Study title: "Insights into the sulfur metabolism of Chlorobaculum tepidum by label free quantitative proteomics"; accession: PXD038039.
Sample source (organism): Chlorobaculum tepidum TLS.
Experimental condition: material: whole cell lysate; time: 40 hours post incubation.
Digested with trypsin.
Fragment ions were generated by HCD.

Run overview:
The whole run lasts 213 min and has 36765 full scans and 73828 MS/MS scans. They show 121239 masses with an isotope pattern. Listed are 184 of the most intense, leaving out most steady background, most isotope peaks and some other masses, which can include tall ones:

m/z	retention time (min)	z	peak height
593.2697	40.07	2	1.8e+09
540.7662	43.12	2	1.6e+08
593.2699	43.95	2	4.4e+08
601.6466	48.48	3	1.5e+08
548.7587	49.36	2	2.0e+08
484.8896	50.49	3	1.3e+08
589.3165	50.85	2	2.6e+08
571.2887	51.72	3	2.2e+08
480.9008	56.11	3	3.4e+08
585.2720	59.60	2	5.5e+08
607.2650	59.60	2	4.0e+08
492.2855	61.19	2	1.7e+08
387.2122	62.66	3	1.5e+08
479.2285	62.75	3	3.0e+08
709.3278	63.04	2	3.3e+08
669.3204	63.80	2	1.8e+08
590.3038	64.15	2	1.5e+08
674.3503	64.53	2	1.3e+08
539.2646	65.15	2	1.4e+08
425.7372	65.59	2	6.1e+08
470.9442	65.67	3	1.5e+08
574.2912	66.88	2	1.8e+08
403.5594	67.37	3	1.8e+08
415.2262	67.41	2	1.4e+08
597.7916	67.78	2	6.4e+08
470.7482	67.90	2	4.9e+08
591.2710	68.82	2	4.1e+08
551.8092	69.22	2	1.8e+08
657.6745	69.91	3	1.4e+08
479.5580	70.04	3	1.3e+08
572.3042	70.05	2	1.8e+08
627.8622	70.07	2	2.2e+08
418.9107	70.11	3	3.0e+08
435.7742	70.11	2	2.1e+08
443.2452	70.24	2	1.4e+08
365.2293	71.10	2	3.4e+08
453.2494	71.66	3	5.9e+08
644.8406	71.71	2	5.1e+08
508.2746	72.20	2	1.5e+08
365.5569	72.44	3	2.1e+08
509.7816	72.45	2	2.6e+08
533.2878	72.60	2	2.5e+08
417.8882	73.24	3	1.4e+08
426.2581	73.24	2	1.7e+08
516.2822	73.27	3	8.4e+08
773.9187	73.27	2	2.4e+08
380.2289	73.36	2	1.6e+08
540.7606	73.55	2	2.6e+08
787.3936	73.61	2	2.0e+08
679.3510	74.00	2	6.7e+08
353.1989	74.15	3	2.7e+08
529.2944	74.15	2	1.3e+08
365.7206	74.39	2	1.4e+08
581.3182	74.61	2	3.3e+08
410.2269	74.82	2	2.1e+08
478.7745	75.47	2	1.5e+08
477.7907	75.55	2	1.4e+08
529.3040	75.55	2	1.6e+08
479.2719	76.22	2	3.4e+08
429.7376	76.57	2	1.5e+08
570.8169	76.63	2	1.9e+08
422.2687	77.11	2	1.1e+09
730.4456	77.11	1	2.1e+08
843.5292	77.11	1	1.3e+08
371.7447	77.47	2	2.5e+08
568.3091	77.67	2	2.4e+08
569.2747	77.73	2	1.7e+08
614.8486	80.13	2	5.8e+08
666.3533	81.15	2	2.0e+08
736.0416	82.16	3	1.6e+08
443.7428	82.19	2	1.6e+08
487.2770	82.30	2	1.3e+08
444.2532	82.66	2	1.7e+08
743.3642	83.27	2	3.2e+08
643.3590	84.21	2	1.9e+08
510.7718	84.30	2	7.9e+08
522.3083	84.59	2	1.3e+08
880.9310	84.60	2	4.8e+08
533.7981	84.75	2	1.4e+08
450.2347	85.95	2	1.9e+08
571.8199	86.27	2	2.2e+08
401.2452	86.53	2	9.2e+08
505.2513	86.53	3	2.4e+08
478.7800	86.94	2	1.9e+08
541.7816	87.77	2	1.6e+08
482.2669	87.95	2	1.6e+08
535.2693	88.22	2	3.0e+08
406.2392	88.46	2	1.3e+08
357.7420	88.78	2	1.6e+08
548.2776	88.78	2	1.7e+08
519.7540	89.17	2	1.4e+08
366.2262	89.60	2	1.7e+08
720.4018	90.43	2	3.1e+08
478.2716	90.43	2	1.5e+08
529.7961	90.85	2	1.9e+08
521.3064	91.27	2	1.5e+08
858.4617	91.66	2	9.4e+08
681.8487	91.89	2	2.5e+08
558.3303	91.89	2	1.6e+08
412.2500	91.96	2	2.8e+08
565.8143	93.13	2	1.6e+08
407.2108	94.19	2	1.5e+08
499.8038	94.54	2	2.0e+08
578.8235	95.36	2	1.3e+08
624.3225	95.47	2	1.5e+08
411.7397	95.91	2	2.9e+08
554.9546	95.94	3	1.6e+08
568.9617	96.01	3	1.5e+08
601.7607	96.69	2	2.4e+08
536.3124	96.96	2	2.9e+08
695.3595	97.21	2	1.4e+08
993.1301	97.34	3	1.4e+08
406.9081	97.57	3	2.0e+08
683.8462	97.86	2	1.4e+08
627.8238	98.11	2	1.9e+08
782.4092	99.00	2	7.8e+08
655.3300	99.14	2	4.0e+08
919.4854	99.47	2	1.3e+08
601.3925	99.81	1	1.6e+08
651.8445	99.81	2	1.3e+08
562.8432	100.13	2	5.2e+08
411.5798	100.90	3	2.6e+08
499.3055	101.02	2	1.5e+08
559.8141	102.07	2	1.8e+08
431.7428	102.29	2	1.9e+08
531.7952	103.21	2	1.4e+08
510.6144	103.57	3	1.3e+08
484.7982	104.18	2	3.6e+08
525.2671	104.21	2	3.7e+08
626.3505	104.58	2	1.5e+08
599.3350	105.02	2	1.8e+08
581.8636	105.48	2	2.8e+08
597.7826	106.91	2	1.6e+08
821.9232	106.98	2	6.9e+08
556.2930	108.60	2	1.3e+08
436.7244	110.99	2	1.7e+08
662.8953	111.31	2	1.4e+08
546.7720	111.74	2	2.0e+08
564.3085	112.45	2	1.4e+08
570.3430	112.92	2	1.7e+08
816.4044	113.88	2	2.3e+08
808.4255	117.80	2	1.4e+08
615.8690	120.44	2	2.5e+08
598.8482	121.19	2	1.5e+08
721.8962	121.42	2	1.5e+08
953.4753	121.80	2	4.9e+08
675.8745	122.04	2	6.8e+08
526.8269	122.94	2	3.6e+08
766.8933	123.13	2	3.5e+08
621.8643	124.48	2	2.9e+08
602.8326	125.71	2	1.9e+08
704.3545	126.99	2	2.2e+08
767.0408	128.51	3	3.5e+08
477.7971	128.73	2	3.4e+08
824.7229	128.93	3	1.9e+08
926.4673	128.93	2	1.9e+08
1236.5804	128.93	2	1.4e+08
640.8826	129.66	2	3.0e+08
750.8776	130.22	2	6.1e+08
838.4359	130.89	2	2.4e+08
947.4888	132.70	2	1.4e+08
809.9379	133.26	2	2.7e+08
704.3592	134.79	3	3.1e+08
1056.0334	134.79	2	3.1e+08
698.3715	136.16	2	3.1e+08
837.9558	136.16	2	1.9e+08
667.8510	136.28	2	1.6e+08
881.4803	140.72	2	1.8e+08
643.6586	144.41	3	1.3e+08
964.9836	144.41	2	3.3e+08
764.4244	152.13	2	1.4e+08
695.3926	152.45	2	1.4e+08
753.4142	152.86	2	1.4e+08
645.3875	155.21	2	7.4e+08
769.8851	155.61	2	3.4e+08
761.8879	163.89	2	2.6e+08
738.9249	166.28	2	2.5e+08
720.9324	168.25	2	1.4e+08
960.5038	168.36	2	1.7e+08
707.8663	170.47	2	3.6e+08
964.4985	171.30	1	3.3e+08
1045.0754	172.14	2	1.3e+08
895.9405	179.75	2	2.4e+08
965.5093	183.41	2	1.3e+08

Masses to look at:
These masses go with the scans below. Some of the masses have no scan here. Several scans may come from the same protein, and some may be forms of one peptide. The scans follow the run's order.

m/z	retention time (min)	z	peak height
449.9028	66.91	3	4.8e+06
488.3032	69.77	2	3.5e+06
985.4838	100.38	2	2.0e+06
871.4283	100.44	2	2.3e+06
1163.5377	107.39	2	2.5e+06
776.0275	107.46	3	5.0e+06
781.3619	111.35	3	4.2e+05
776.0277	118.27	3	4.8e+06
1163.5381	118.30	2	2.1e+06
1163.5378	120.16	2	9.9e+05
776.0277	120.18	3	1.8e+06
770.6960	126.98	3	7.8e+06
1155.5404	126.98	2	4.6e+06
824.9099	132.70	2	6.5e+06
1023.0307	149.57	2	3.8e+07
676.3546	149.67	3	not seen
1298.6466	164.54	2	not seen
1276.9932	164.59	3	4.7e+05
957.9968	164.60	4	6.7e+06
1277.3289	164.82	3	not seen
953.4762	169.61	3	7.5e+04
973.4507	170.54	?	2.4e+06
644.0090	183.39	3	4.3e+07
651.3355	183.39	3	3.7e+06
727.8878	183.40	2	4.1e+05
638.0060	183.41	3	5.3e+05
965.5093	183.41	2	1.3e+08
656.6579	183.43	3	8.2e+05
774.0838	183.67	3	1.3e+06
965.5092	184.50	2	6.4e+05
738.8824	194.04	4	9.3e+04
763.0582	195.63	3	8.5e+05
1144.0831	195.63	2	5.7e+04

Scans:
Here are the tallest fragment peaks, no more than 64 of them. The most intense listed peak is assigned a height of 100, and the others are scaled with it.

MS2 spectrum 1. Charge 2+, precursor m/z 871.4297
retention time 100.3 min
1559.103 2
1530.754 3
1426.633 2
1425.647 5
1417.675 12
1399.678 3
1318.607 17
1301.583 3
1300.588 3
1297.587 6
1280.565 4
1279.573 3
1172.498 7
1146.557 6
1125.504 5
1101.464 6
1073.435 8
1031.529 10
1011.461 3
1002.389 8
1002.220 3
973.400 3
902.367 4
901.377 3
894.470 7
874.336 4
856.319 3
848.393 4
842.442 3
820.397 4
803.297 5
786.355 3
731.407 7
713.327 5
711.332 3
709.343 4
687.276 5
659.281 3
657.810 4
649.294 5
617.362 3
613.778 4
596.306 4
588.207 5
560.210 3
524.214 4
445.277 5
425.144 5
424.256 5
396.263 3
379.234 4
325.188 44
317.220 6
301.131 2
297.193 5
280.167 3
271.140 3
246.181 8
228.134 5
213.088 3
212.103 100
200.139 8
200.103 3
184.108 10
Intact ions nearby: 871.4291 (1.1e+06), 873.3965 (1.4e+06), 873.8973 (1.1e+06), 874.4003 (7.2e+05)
Fragment assignments: y(2) +VK 246.181 | y(3) +A 317.220 | y(4) +Q 445.277 | y(6) +TA 617.362 | y(7) +N 731.407 | y(8) +Y 894.470 | y(9) +H 1031.529 | y(10) +D 1146.557 | y(12) +GD 1318.607 | y(13) +V 1417.675 | y(13)^2+ 709.343 | y(14) +I 1530.754 | b(2) +PN 212.103 | b(3) +I 325.188 | b(4) +V 424.256 | b(6) +GD 596.306 | b(7) +D 711.332 | b(8) +H 848.393 | b(9) +Y 1011.461 | b(10) +N 1125.504 | b(11)^2+ +T 613.778 | b(12) +A 1297.587 | b(12)^2+ 649.294 | b(13) +Q 1425.647 | b(13)^2+ 713.327 | y(12)-H2O 1300.588 | y(12)-NH3 1301.583 | y(13)-H2O 1399.678 | b(12)-H2O 1279.573 | b(12)-NH3 1280.565 | a(2) 184.108 | a(3) 297.193 | a(4) 396.263 | a(8) 820.397 | internal AQ 200.103 | internal NI-CO 200.139 | internal NI 228.134 | internal AQA 271.140 | internal HY 301.131 | internal GDDH 425.144
Match: PNIVGDDHYNTAQAVK (99%)
Source protein: ATP synthase subunit beta 2 (atpD2, Q8KAC9)

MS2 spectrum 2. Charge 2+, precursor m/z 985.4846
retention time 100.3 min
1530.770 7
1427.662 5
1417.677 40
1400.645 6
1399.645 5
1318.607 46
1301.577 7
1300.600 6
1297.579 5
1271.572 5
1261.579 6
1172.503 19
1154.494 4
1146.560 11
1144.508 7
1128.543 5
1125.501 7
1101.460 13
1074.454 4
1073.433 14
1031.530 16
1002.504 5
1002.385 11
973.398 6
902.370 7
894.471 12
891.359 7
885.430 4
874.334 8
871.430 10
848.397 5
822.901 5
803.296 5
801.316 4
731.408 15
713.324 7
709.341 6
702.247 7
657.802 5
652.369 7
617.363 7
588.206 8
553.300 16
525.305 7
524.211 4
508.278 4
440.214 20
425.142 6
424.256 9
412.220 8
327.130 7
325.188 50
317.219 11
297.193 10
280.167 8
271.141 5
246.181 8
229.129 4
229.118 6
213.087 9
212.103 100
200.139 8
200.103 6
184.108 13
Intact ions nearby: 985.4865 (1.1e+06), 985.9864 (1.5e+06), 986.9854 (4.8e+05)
Against scan 1, the neutral mass is about 228.11 Da heavier. Shared peaks include scan 1's y(7), y(8), y(9), y(10), y(12), y(13), y(13)^2+ and y(14). Moved by the same mass: scan 1's b(2) to 440.214 (b(4) here), b(3) to 553.300 (b(5) here), b(4) to 652.369 (b(6) here).
Fragment assignments: y(2) +VK 246.181 | y(3) +A 317.219 | y(6) +TAQ 617.363 | y(7) +N 731.408 | y(8) +Y 894.471 | y(9) +H 1031.530 | y(10) +D 1146.560 | y(11) +D 1261.579 | y(12) +G 1318.607 | y(13) +V 1417.677 | y(13)^2+ 709.341 | y(14) +I 1530.770 | y(15)^2+ +N 822.901 | y(16)^2+ +P 871.430 | b(2) +LD 229.118 | b(4) +PN 440.214 | b(5) +I 553.300 | b(6) +V 652.369 | y(10)-H2O 1128.543 | y(12)-H2O 1300.600 | y(12)-NH3 1301.577 | y(13)-NH3 1400.645 | a(4) 412.220 | a(5) 525.305 | internal AQA 271.141 | internal PNI 325.188 | internal DPN 327.130 | internal PNIV 424.256 | internal GDDH 425.142
Match: LDPNIVGDDHYNTAQAVK (99%)
Source protein: ATP synthase subunit beta 2 (atpD2, Q8KAC9)

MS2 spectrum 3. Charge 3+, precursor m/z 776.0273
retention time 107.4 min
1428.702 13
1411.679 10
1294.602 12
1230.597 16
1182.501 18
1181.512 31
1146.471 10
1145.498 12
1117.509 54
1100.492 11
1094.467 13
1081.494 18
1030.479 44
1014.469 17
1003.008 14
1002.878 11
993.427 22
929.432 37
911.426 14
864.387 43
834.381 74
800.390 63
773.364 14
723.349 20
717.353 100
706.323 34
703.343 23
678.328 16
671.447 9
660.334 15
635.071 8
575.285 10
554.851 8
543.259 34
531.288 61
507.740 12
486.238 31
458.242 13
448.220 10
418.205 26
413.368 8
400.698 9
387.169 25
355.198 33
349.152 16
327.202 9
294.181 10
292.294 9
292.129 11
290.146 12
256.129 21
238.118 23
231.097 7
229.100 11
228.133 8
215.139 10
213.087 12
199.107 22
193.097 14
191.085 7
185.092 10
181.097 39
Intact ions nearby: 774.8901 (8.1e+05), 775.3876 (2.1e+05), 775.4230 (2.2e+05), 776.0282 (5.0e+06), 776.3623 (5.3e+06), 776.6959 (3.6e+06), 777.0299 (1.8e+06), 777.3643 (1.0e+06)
Fragment assignments: y(2) +DR 290.146 | y(3) +Q 418.205 | y(4) +L 531.288 | y(5) +E 660.334 | y(6) +G 717.353 | y(7) +M[Oxidation] 864.387 | y(8) +E 993.427 | y(10) +ST 1181.512 | y(11) +L 1294.602 | b(2) +MP 229.100 | b(4) +SA 387.169 | b(5) +V 486.238 | b(6) +G 543.259 | b(7) +Y 706.323 | b(8) +Q 834.381 | y(7)-CH4SO 800.390 | y(8)-CH4SO 929.432 | y(9)-CH4SO 1030.479 | y(10)-CH4SO 1117.509 | y(11)-CH4SO 1230.597 | y(13)-CH4SO 1428.702 | b(10)-H2O 1014.469 | a(5) 458.242 | a(7) 678.328 | internal PT-H2O 181.097 | internal PS 185.092 | internal PT 199.107 | internal TE-H2O 213.087 | internal TL 215.139 | internal AVG 228.133 | internal TE 231.097 | internal PSA-H2O 238.118 | internal PSA 256.129 | internal YQ 292.129 | internal GYQ 349.152 | internal PSAV 355.198 | internal VGYQ 448.220 | internal PSAVGY 575.285
Match: MPSAVGYQPTLSTEM[Oxidation]GELQDR (99%)
Source protein: ATP synthase subunit beta 2 (atpD2, Q8KAC9)

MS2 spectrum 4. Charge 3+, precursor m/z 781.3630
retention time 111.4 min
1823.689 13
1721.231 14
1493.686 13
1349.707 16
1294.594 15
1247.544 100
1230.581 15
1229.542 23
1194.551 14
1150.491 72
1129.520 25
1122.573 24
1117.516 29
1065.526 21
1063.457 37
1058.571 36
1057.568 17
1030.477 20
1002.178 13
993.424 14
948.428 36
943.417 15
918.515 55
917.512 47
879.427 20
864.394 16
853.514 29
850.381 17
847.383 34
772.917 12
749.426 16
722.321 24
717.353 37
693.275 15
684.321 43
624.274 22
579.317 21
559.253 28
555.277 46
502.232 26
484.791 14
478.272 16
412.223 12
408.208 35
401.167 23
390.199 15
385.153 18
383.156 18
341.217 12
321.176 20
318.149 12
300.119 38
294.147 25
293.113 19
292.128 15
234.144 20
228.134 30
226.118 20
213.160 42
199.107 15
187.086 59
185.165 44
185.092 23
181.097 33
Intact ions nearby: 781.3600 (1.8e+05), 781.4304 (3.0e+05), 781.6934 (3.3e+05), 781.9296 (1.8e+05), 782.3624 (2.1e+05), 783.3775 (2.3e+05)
Relative to scan 3, this peptide measures about 16.01 Da heavier. Recurring here: scan 3's y(6), y(7), y(8) and y(11). Shifted by that mass: that scan's b(6) to 559.253, b(7) to 722.321, b(8) to 850.381.
Fragment assignments: y(6) 717.353 | y(7) +M[Oxidation] 864.394 | y(8) +E 993.424 | y(11) +LST 1294.594 | b(5) 502.232 | b(6) +G 559.253 | b(7) +Y 722.321 | b(8) +Q 850.381 | y(10)-CH4SO 1117.516 | b(2)-CH4SO 181.097 | b(4)-H2O 385.153 | b(10)-H2O 1030.477 | b(12)-H2O 1230.581
Match: M[Oxidation]PSAVGYQPTLSTEM[Oxidation]GELQDR (90%)
Source protein: ATP synthase subunit beta 2 (atpD2, Q8KAC9)
Probable co-eluting peptide: IVAGVGM[Oxidation]PQLTAIM[Oxidation]K, charge 2, m/z 780.93; its peaks: b(2) 213.160 | y(2) 294.147 | b(4) 341.217 | y(4) 478.272 | y(5) 579.317 | y(8) 917.512

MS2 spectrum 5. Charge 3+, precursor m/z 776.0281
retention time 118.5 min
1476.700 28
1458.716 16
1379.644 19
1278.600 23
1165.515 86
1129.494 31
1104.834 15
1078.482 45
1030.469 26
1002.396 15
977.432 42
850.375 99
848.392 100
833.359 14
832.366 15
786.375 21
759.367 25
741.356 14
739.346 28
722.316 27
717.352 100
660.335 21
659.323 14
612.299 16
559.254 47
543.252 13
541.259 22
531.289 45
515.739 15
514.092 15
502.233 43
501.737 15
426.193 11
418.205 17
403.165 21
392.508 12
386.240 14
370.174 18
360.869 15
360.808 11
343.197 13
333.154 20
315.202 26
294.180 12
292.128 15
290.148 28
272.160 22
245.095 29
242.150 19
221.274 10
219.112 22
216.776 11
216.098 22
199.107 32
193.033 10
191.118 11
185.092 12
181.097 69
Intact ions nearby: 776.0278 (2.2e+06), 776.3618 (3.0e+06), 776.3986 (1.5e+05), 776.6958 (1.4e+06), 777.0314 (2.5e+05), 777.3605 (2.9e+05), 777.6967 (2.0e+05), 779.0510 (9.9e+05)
The same precursor as scan 3, but 11 min later. A modification may sit on another residue here, which would move the fragments between the two sites. The peaks in common include that scan's y(2), y(3), y(4), y(5) and y(6).
Fragment assignments: y(2) +DR 290.148 | y(3) +Q 418.205 | y(4) +L 531.289 | y(5) +E 660.335 | y(6) +G 717.352 | y(7) +M 848.392 | y(8) +E 977.432 | y(9) +T 1078.482 | y(10) +S 1165.515 | y(11) +L 1278.600 | y(12) +T 1379.644 | y(13) +P 1476.700 | b(2) +M[Oxidation]P 245.095 | b(4) +SA 403.165 | b(5) +V 502.233 | b(6) +G 559.254 | b(7) +Y 722.316 | b(8) +Q 850.375 | b(2)-CH4SO 181.097 | b(8)-CH4SO 786.375 | b(8)-H2O 832.366 | b(10)-H2O 1030.469 | internal PS 185.092 | internal PT 199.107 | internal LQ 242.150 | internal YQ 292.128
Match: M[Oxidation]PSAVGYQPTLSTEMGELQDR (99%)
Source protein: ATP synthase subunit beta 2 (atpD2, Q8KAC9)

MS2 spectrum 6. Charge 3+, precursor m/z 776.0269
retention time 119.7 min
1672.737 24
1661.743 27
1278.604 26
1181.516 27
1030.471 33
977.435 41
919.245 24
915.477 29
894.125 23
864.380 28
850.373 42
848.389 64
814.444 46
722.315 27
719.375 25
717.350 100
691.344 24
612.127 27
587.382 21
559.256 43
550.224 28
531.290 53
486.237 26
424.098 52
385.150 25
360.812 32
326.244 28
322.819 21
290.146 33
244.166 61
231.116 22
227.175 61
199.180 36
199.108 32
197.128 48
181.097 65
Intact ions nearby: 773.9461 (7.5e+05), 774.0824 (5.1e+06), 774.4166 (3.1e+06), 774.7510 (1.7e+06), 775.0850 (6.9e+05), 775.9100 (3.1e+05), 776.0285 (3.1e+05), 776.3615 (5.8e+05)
The same precursor as scan 3, but 12 min later. A modification may sit on another residue here, which would move the fragments between the two sites. Shared peaks include that scan's y(2), y(4) and y(6).
Fragment assignments: y(2) +DR 290.146 | y(4) +LQ 531.290 | y(6) +GE 717.350 | y(7) +M 848.389 | y(8) +E 977.435 | y(11) +LST 1278.604 | b(6) 559.256 | b(7) +Y 722.315 | b(8) +Q 850.373 | b(2)-CH4SO 181.097 | b(4)-H2O 385.150 | b(10)-H2O 1030.471
Match: M[Oxidation]PSAVGYQPTLSTEMGELQDR (90%)
Source protein: ATP synthase subunit beta 2 (atpD2, Q8KAC9)

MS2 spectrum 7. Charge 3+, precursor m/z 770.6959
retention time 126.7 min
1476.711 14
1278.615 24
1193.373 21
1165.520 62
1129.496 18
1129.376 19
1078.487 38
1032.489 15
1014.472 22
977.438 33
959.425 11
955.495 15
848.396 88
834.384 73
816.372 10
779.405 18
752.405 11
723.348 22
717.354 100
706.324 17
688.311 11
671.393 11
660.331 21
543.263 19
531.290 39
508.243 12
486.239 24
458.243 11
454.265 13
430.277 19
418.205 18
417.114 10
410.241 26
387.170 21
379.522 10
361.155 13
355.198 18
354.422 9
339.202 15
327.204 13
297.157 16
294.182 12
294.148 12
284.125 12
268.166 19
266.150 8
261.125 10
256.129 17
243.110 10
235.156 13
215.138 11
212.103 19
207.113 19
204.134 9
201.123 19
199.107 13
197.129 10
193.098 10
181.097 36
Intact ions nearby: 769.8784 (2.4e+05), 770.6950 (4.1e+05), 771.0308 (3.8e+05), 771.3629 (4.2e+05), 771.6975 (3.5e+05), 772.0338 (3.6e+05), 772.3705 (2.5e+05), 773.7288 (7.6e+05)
Against scan 6, this peptide measures about 15.99 Da lighter. Recurring here: scan 6's y(4), y(6), y(7) and y(8). Moved by the same mass: scan 6's b(6) to 543.263, b(7) to 706.324, b(8) to 834.384.
Fragment assignments: y(3) +QDR 418.205 | y(4) +L 531.290 | y(4)^2+ 266.150 | y(5) +E 660.331 | y(6) +G 717.354 | y(7) +M 848.396 | y(8) +E 977.438 | y(9) +T 1078.487 | y(10) +S 1165.520 | y(13) +PTL 1476.711 | b(4) 387.170 | b(5) +V 486.239 | b(6) +G 543.263 | b(7) +Y 706.324 | b(8) +Q 834.384 | b(10) +PT 1032.489 | y(8)-H2O 959.425 | b(7)-H2O 688.311 | b(8)-H2O 816.372 | b(10)-H2O 1014.472 | a(5) 458.243 | internal PT-H2O 181.097 | internal TL-H2O 197.129 | internal PT 199.107 | internal LS 201.123 | internal TL 215.138 | internal PSA 256.129 | internal PSAV 355.198
Match: MPSAVGYQPTLSTEMGELQDR (99%)
Source protein: ATP synthase subunit beta 2 (atpD2, Q8KAC9)

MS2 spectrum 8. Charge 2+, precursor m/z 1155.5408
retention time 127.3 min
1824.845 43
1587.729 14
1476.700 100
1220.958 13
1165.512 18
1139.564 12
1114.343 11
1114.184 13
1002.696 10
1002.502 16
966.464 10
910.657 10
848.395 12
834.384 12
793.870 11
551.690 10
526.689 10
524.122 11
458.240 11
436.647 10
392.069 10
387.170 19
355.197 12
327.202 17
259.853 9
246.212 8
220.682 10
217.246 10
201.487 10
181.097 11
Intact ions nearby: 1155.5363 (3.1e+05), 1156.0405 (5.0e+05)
Same neutral mass as scan 7, in a different charge state. Recurring here: scan 7's b(4), b(8), y(7), y(10) and y(13).
Fragment assignments: y(7) 848.395 | y(10) +STE 1165.512 | y(13) +PTL 1476.700 | y(16) +GYQ 1824.845 | b(4) 387.170 | b(8) 834.384 | y(14)-NH3 1587.729 | y(14)-H2O^2+ 793.870 | internal PSAV 355.197
Match: MPSAVGYQPTLSTEMGELQDR (90%)
Source protein: ATP synthase subunit beta 2 (atpD2, Q8KAC9)

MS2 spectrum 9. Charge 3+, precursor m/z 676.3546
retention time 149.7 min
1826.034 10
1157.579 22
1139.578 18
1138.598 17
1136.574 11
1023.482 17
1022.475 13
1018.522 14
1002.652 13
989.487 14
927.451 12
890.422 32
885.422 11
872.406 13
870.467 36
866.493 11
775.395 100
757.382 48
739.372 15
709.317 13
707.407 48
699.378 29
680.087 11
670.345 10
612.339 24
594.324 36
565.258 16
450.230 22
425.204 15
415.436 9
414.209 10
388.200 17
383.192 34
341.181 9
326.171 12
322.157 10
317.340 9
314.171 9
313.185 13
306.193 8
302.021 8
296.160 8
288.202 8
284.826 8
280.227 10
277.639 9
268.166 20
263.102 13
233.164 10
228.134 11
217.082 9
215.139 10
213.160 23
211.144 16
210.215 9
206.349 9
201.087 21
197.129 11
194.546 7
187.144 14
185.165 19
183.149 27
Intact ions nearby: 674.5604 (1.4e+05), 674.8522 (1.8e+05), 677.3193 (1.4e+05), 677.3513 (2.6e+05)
Fragment assignments: no ion series assigned
Match: unidentified

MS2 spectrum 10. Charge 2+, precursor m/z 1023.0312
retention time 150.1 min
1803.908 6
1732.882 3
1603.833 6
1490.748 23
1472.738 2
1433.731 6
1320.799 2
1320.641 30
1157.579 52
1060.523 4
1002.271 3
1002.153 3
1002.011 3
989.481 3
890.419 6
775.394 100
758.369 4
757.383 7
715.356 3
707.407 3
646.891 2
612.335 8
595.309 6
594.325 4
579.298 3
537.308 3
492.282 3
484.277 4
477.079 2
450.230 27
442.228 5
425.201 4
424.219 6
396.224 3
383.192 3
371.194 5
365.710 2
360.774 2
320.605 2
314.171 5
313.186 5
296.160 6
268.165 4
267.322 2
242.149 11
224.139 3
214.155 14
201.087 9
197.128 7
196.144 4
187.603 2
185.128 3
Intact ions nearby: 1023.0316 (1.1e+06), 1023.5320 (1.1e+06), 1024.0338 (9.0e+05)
Fragment assignments: y(4) 450.230 | y(7) +PLD 775.394 | y(8) +D 890.419 | y(9) +V 989.481 | y(10) +A 1060.523 | y(11) +P 1157.579 | y(11)^2+ 579.298 | y(12) +Y 1320.641 | y(13) +I 1433.731 | y(14) +G 1490.748 | y(15) +L 1603.833 | y(16) +E 1732.882 | y(17) +A 1803.908 | b(2) +QI 242.149 | b(3) +A 313.186 | b(4) +E 442.228 | b(6) +LG 612.335 | y(7)-H2O 757.383 | y(7)-NH3 758.369 | y(14)-H2O 1472.738 | b(2)-H2O 224.139 | b(3)-NH3 296.160 | b(4)-H2O 424.219 | b(4)-NH3 425.201 | b(5)-H2O 537.308 | b(6)-H2O 594.325 | b(6)-NH3 595.309 | b(7)-H2O 707.407 | a(2) 214.155 | internal IA 185.128 | internal AE 201.087 | internal PAV 268.165 | internal IAE 314.171 | internal AELG 371.194 | internal PAVD 383.192
Match: QIAELGIYPAVDPLDSTSR (99%)
Source protein: ATP synthase subunit beta 2 (atpD2, Q8KAC9)

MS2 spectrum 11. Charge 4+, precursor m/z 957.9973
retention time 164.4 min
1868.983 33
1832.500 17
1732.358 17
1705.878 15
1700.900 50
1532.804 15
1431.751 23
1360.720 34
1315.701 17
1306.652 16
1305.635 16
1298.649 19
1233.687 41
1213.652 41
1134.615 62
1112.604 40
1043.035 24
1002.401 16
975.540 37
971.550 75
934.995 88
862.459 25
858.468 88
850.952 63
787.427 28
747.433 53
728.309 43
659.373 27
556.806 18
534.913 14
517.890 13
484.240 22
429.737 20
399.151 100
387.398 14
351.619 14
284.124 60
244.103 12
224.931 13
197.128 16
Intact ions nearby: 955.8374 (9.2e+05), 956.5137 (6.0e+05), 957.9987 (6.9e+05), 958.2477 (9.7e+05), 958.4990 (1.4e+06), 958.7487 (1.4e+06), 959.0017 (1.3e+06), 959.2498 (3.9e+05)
Fragment assignments: y(7) 747.433 | y(8) +D 862.459 | y(9) +L 975.540 | y(10) +H 1112.604 | y(10)^2+ 556.806 | y(11) +T 1213.652 | y(12) +F 1360.720 | y(13) +A 1431.751 | y(14) +T 1532.804 | y(16) +PA 1700.900 | y(16)^2+ 850.952 | y(18) +PA 1868.983 | y(18)^2+ 934.995 | y(20)^2+ +TD 1043.035 | y(25)^2+ 1298.649 | b(7) 659.373 | b(8) +Q 787.427 | b(9) +A 858.468 | b(9)^2+ 429.737 | b(10) +I 971.550 | b(11) +Y 1134.615 | b(12) +V 1233.687 | internal VP 197.128 | internal PAD 284.124 | internal PADD 399.151
Match: KGSVTSVQAIYVPADDLTDPAPATAFTHLDATTVLSR (90%)
Source protein: ATP synthase subunit beta 2 (atpD2, Q8KAC9)

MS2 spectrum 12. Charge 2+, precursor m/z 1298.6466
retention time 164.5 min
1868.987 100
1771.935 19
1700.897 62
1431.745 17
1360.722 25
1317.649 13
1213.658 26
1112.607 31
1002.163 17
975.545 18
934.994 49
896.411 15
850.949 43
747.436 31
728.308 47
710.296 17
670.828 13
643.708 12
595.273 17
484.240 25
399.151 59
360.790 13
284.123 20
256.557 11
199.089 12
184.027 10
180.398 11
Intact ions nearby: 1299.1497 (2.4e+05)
Relative to scan 11, the neutral mass is about 1232.68 Da lighter. Shared peaks include scan 11's y(10), y(11), y(12), y(13), y(16), y(16)^2+, y(18) and y(18)^2+.
Fragment assignments: y(7) 747.436 | y(9) +LD 975.545 | y(10) +H 1112.607 | y(11) +T 1213.658 | y(12) +F 1360.722 | y(13) +A 1431.745 | y(16) +PAT 1700.897 | y(16)^2+ 850.949 | y(17) +A 1771.935 | y(18) +P 1868.987 | y(18)^2+ 934.994 | b(3) +PAD 284.123 | b(4) +D 399.151 | b(7) +LTD 728.308 | b(9) +PA 896.411 | b(6)-H2O 595.273 | b(7)-H2O 710.296
Match: PADDLTDPAPATAFTHLDATTVLSR (90%)
Source protein: ATP synthase subunit beta 2 (atpD2, Q8KAC9)

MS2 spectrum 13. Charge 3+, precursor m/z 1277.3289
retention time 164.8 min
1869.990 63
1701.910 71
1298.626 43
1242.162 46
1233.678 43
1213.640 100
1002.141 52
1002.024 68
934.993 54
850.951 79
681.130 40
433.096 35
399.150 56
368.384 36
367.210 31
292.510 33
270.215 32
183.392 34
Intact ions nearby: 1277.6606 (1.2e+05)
Fragment assignments: y(11) 1213.640 | y(16)^2+ 850.951 | y(18)^2+ +PA 934.993 | y(25)^2+ 1298.626 | b(12) 1233.678 | internal PADD 399.150
Match: KGSVTSVQAIYVPADDLTDPAPATAFTHLDATTVLSR with an M+1 precursor (60%)
Source protein: ATP synthase subunit beta 2 (atpD2, Q8KAC9), if the peptide is right

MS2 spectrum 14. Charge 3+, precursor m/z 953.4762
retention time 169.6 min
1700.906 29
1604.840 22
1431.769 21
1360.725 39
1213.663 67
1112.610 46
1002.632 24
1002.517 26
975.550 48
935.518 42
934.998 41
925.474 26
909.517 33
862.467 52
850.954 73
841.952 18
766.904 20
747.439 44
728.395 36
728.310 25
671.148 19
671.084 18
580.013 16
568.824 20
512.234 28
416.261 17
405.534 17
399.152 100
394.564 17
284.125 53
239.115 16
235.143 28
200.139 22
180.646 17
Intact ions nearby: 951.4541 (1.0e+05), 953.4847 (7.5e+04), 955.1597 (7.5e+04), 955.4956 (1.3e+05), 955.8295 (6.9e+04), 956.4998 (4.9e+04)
Relative to scan 12, this peptide measures about 262.13 Da heavier. The peaks in common include that scan's y(9), y(10), y(11), y(12), y(13), y(16), y(16)^2+ and y(18)^2+.
Fragment assignments: y(7) 747.439 | y(8) +D 862.467 | y(9) +L 975.550 | y(10) +H 1112.610 | y(11) +T 1213.663 | y(12) +F 1360.725 | y(13) +A 1431.769 | y(14)^2+ +T 766.904 | y(16) +PA 1700.906 | y(16)^2+ 850.954 | y(18)^2+ +PA 934.998 | y(16)-H2O^2+ 841.952 | a(2) 235.143 | internal TH 239.115 | internal PAD 284.125 | internal PADD 399.152 | internal PADDL 512.234
Match: YVPADDLTDPAPATAFTHLDATTVLSR (90%)
Source protein: ATP synthase subunit beta 2 (atpD2, Q8KAC9)

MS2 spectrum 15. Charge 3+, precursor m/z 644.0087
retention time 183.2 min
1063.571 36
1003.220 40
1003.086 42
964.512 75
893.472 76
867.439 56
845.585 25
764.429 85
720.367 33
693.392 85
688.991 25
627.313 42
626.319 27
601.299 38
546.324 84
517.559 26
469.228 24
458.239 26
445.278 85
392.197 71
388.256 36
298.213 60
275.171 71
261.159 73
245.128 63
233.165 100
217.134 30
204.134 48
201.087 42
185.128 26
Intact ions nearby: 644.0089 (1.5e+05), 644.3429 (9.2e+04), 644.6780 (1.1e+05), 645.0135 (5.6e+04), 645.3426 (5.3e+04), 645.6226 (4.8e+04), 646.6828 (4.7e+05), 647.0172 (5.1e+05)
Fragment assignments: y(2) +GK 204.134 | y(3) +A 275.171 | y(4) +L 388.256 | y(5) +G 445.278 | y(6) +T 546.324 | y(7) +F 693.392 | y(8) +A 764.429 | y(9) +E 893.472 | y(10) +A 964.512 | y(11) +V 1063.571 | b(2) +FL 261.159 | b(6) 720.367 | b(7) +F 867.439 | b(4)-H2O 458.239 | a(2) 233.165 | internal LA 185.128 | internal AE 201.087 | internal PF-CO 217.134 | internal PF 245.128 | internal PFF 392.197
Match: FLSQPFFVAEAFTGLAGK (99%)
Source protein: ATP synthase subunit beta 2 (atpD2, Q8KAC9)

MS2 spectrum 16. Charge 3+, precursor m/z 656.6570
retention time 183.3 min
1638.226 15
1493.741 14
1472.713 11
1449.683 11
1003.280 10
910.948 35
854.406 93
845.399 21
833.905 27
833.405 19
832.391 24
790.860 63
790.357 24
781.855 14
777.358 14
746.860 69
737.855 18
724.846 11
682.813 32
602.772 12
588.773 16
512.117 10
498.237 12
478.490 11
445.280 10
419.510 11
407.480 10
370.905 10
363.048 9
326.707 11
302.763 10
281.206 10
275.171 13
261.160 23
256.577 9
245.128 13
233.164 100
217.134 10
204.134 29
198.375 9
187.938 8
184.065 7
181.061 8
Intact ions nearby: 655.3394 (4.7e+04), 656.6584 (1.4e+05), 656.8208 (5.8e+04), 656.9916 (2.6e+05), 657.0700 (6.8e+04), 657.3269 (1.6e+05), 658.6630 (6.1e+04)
Fragment assignments: y(2) +GK 204.134 | y(3) +A 275.171 | y(5) +GL 445.280 | y(14)^2+ 746.860 | y(16)^2+ +SQ 854.406 | y(17)^2+ +L 910.948 | b(2) +FL 261.160 | y(14)-H2O^2+ 737.855 | y(16)-H2O^2+ 845.399 | a(2) 233.164 | internal PF-CO 217.134 | internal PF 245.128
Match: FLSQPFFVAEAFTGLAGK plus a calcium ion in place of two protons (+37.947 Da), site not determined (40%)
Source protein: ATP synthase subunit beta 2 (atpD2, Q8KAC9), if the peptide is right

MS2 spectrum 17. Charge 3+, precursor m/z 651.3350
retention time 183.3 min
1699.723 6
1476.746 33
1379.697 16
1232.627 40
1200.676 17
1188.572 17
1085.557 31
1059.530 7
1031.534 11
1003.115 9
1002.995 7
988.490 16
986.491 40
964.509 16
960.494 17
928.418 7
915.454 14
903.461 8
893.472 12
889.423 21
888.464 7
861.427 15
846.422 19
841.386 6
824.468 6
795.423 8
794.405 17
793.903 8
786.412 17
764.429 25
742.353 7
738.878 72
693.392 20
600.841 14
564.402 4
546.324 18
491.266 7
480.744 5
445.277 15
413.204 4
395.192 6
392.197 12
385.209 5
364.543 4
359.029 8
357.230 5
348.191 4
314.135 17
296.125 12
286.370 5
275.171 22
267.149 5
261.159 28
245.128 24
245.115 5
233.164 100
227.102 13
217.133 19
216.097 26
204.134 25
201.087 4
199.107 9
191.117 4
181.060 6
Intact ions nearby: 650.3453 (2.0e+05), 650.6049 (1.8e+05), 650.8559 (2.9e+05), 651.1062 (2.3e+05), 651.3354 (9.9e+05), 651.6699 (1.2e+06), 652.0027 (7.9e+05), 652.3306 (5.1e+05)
Fragment assignments: no ion series assigned
Match: not identified

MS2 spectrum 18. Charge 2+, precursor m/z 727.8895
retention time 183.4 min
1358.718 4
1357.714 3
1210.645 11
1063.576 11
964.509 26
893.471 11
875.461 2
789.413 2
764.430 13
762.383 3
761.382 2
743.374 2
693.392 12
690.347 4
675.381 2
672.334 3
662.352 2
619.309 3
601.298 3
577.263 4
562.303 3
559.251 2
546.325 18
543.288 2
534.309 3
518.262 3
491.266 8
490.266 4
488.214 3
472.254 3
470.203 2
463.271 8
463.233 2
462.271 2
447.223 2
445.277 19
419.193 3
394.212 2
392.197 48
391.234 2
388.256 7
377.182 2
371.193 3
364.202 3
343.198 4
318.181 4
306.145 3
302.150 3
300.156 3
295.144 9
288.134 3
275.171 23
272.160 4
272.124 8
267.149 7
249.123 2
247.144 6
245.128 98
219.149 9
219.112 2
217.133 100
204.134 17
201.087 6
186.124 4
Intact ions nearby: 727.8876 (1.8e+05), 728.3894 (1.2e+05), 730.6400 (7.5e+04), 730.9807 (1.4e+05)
Against scan 15, this peptide measures about 475.24 Da lighter. The two peak together, so the shorter may have broken off the longer in the ion source. Recurring here: that scan's y(4), y(5), y(6), y(7), y(8), y(9), y(10) and y(11). Shifted by that mass: that scan's b(6) to 245.128 (b(2) here), b(7) to 392.197 (b(3) here).
Fragment assignments: y(2) +GK 204.134 | y(3) +A 275.171 | y(4) +L 388.256 | y(5) +G 445.277 | y(6) +T 546.325 | y(7) +F 693.392 | y(8) +A 764.430 | y(9) +E 893.471 | y(10) +A 964.509 | y(11) +V 1063.576 | y(12) +F 1210.645 | y(13) +F 1357.714 | b(2) +PF 245.128 | b(3) +F 392.197 | b(4) +V 491.266 | b(5) +A 562.303 | b(7) +EA 762.383 | y(2)-H2O 186.124 | y(7)-H2O 675.381 | y(9)-H2O 875.461 | a(2) 217.133 | a(3) 364.202 | a(4) 463.271 | a(5) 534.309 | internal AE 201.087 | internal AF 219.112 | internal FV-CO 219.149 | internal FV 247.144 | internal FT 249.123 | internal FF-CO 267.149 | internal AEA 272.124 | internal TGL 272.160 | internal FTG-H2O 288.134 | internal FF 295.144 | internal VAE 300.156 | internal FTG 306.145 | internal FVA 318.181 | internal TGLA 343.198 | internal VAEA 371.193 | internal AFTG 377.182 | internal FFV 394.212 | internal AEAF 419.193 | internal FVAE 447.223 | y(13) M+1 1358.718
Match: PFFVAEAFTGLAGK (99%)
Source protein: ATP synthase subunit beta 2 (atpD2, Q8KAC9)

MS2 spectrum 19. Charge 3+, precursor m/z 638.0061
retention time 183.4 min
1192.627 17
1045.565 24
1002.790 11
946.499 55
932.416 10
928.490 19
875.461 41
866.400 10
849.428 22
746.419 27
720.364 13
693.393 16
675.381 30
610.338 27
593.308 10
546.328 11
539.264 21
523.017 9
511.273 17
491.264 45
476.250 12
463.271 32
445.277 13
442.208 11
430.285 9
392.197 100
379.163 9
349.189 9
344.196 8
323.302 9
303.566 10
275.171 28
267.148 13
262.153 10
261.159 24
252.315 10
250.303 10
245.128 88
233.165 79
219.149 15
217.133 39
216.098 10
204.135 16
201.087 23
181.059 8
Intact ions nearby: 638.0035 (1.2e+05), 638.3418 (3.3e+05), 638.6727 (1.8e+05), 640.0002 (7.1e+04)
Fragment assignments: no ion series assigned
Match: no reliable match

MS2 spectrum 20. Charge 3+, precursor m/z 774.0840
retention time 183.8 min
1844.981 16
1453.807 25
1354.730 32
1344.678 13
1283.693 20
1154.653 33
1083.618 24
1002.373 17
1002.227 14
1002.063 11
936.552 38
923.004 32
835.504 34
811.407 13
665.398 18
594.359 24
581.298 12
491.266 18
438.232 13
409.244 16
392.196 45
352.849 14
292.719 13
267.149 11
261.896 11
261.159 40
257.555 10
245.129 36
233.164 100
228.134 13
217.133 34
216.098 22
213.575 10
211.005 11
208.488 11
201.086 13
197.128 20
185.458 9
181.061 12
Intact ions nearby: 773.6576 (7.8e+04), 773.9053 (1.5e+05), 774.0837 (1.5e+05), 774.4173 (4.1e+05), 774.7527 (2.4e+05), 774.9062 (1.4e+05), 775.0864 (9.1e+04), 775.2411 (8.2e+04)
Relative to scan 15, this peptide measures about 390.23 Da heavier. Recurring here: that scan's b(2). Moved by the same mass: scan 15's y(2) to 594.359 (y(5) here), y(3) to 665.398 (y(6) here), y(5) to 835.504 (y(8) here), y(6) to 936.552 (y(9) here), y(7) to 1083.618 (y(10) here).
Fragment assignments: y(3) +YVK 409.244 | y(5) +GK 594.359 | y(6) +A 665.398 | y(8) +GL 835.504 | y(9) +T 936.552 | y(10) +F 1083.618 | y(11) +A 1154.653 | y(12) +E 1283.693 | y(13) +A 1354.730 | y(14) +V 1453.807 | y(17) +PFF 1844.981 | y(17)^2+ 923.004 | b(2) +FL 261.159 | a(2) 233.164 | internal AE 201.086 | internal SQ 216.098 | internal PF-CO 217.133 | internal PF 245.129 | internal PFF 392.196 | internal PFFV 491.266
Match: FLSQPFFVAEAFTGLAGKYVK (99%)
Source protein: ATP synthase subunit beta 2 (atpD2, Q8KAC9)

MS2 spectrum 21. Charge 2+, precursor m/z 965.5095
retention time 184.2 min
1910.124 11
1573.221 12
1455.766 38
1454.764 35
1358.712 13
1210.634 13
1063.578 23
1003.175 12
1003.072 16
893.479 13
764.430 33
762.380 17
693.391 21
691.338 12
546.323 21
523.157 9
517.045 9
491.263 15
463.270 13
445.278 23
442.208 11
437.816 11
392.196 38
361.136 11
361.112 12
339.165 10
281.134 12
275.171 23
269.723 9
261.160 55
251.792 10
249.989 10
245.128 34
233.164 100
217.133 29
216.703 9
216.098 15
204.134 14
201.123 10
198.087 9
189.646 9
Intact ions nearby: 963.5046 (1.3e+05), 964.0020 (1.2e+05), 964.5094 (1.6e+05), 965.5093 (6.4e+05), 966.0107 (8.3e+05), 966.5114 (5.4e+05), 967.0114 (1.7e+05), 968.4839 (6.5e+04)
The same neutral mass as scan 15, in a different charge state. Shared peaks include that scan's y(2), y(3), y(5), y(6), y(7), y(8), y(9) and y(11).
Fragment assignments: y(2) +GK 204.134 | y(3) +A 275.171 | y(5) +GL 445.278 | y(6) +T 546.323 | y(7) +F 693.391 | y(8) +A 764.430 | y(9) +E 893.479 | y(11) +VA 1063.578 | y(12) +F 1210.634 | y(14) +PF 1454.764 | b(2) +FL 261.160 | a(2) 233.164 | internal SQ-H2O 198.087 | internal LS 201.123 | internal SQ 216.098 | internal PF-CO 217.133 | internal PF 245.128 | internal PFF 392.196 | internal PFFV 491.263 | y(14) M+1 1455.766
Match: FLSQPFFVAEAFTGLAGK (99%)
Source protein: ATP synthase subunit beta 2 (atpD2, Q8KAC9)

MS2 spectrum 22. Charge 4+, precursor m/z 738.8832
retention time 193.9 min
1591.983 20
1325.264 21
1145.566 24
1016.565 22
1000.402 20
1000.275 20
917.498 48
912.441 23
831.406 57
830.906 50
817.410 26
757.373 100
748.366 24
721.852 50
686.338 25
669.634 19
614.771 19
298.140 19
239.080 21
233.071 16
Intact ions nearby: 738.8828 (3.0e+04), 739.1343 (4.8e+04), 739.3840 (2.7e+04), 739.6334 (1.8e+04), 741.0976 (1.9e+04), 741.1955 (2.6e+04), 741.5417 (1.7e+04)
Fragment assignments: no ion series assigned
Match: no peptide assigned

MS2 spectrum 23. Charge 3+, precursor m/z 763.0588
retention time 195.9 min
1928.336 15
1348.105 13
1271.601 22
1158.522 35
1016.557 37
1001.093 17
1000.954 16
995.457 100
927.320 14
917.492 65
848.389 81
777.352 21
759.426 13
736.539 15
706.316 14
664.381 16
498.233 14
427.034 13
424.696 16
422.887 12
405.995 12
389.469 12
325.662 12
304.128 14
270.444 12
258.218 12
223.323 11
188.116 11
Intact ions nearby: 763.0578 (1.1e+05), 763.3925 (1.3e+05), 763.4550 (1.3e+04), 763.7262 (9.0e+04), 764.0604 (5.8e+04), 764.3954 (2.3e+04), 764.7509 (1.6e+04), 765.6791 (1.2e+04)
Fragment assignments: y(7) 759.426 | y(9) +GT 917.492 | y(10) +V 1016.557 | b(6) 706.316 | b(7) +A 777.352 | b(8) +A 848.389 | b(8)^2+ 424.696 | b(9) +F 995.457 | b(9)^2+ 498.233 | b(10) +Y 1158.522 | b(11) +L 1271.601
Match: HDNLPEAAFYLVGTIEEAVAK (90%)
Source protein: ATP synthase subunit beta 2 (atpD2, Q8KAC9)

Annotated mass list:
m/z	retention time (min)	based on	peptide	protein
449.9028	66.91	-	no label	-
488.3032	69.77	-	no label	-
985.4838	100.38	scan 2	LDPNIVGDDHYNTAQAVK	atpD2
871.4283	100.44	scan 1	PNIVGDDHYNTAQAVK	atpD2
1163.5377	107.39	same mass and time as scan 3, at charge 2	MPSAVGYQPTLSTEM[Oxidation]GELQDR	atpD2
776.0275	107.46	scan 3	MPSAVGYQPTLSTEM[Oxidation]GELQDR	atpD2
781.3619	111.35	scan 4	M[Oxidation]PSAVGYQPTLSTEM[Oxidation]GELQDR	atpD2
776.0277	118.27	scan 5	M[Oxidation]PSAVGYQPTLSTEMGELQDR	atpD2
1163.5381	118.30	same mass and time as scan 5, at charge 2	M[Oxidation]PSAVGYQPTLSTEMGELQDR	atpD2
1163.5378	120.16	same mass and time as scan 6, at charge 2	M[Oxidation]PSAVGYQPTLSTEMGELQDR	atpD2
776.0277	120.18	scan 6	M[Oxidation]PSAVGYQPTLSTEMGELQDR	atpD2
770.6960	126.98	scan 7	MPSAVGYQPTLSTEMGELQDR	atpD2
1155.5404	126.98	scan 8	MPSAVGYQPTLSTEMGELQDR	atpD2
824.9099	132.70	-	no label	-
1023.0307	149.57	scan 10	QIAELGIYPAVDPLDSTSR	atpD2
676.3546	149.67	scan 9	no label	-
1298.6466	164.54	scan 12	PADDLTDPAPATAFTHLDATTVLSR	atpD2
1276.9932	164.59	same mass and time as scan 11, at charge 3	KGSVTSVQAIYVPADDLTDPAPATAFTHLDATTVLSR	atpD2
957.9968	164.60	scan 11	KGSVTSVQAIYVPADDLTDPAPATAFTHLDATTVLSR	atpD2
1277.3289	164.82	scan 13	KGSVTSVQAIYVPADDLTDPAPATAFTHLDATTVLSR with an M+1 precursor (uncertain)	atpD2, if the peptide is right
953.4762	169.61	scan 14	YVPADDLTDPAPATAFTHLDATTVLSR	atpD2
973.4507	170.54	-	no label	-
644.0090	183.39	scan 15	FLSQPFFVAEAFTGLAGK	atpD2
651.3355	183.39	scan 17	no label	-
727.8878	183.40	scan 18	PFFVAEAFTGLAGK	atpD2
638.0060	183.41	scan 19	no label	-
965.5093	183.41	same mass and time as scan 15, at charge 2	FLSQPFFVAEAFTGLAGK	atpD2
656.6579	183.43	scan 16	FLSQPFFVAEAFTGLAGK and a calcium ion in place of two protons (+37.947 Da), position not fixed by the fragments (only a guess)	atpD2, if the peptide is right
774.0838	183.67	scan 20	FLSQPFFVAEAFTGLAGKYVK	atpD2
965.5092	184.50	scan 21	FLSQPFFVAEAFTGLAGK	atpD2
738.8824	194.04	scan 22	no label	-
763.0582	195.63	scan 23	HDNLPEAAFYLVGTIEEAVAK	atpD2
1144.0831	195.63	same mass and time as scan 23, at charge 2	HDNLPEAAFYLVGTIEEAVAK	atpD2

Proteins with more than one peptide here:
- Scans 1, 2, 3, 4, 5, 6, 7, 8, 10, 11, 12, 14, 15, 18, 20, 21 and 23: 11 peptides of ATP synthase subunit beta 2 (atpD2, Q8KAC9). These scans cover residues 264-284, 290-345, 347-364, 402-422 and 438-458 of its 462 residues. Scans 13 and 16 may belong here too.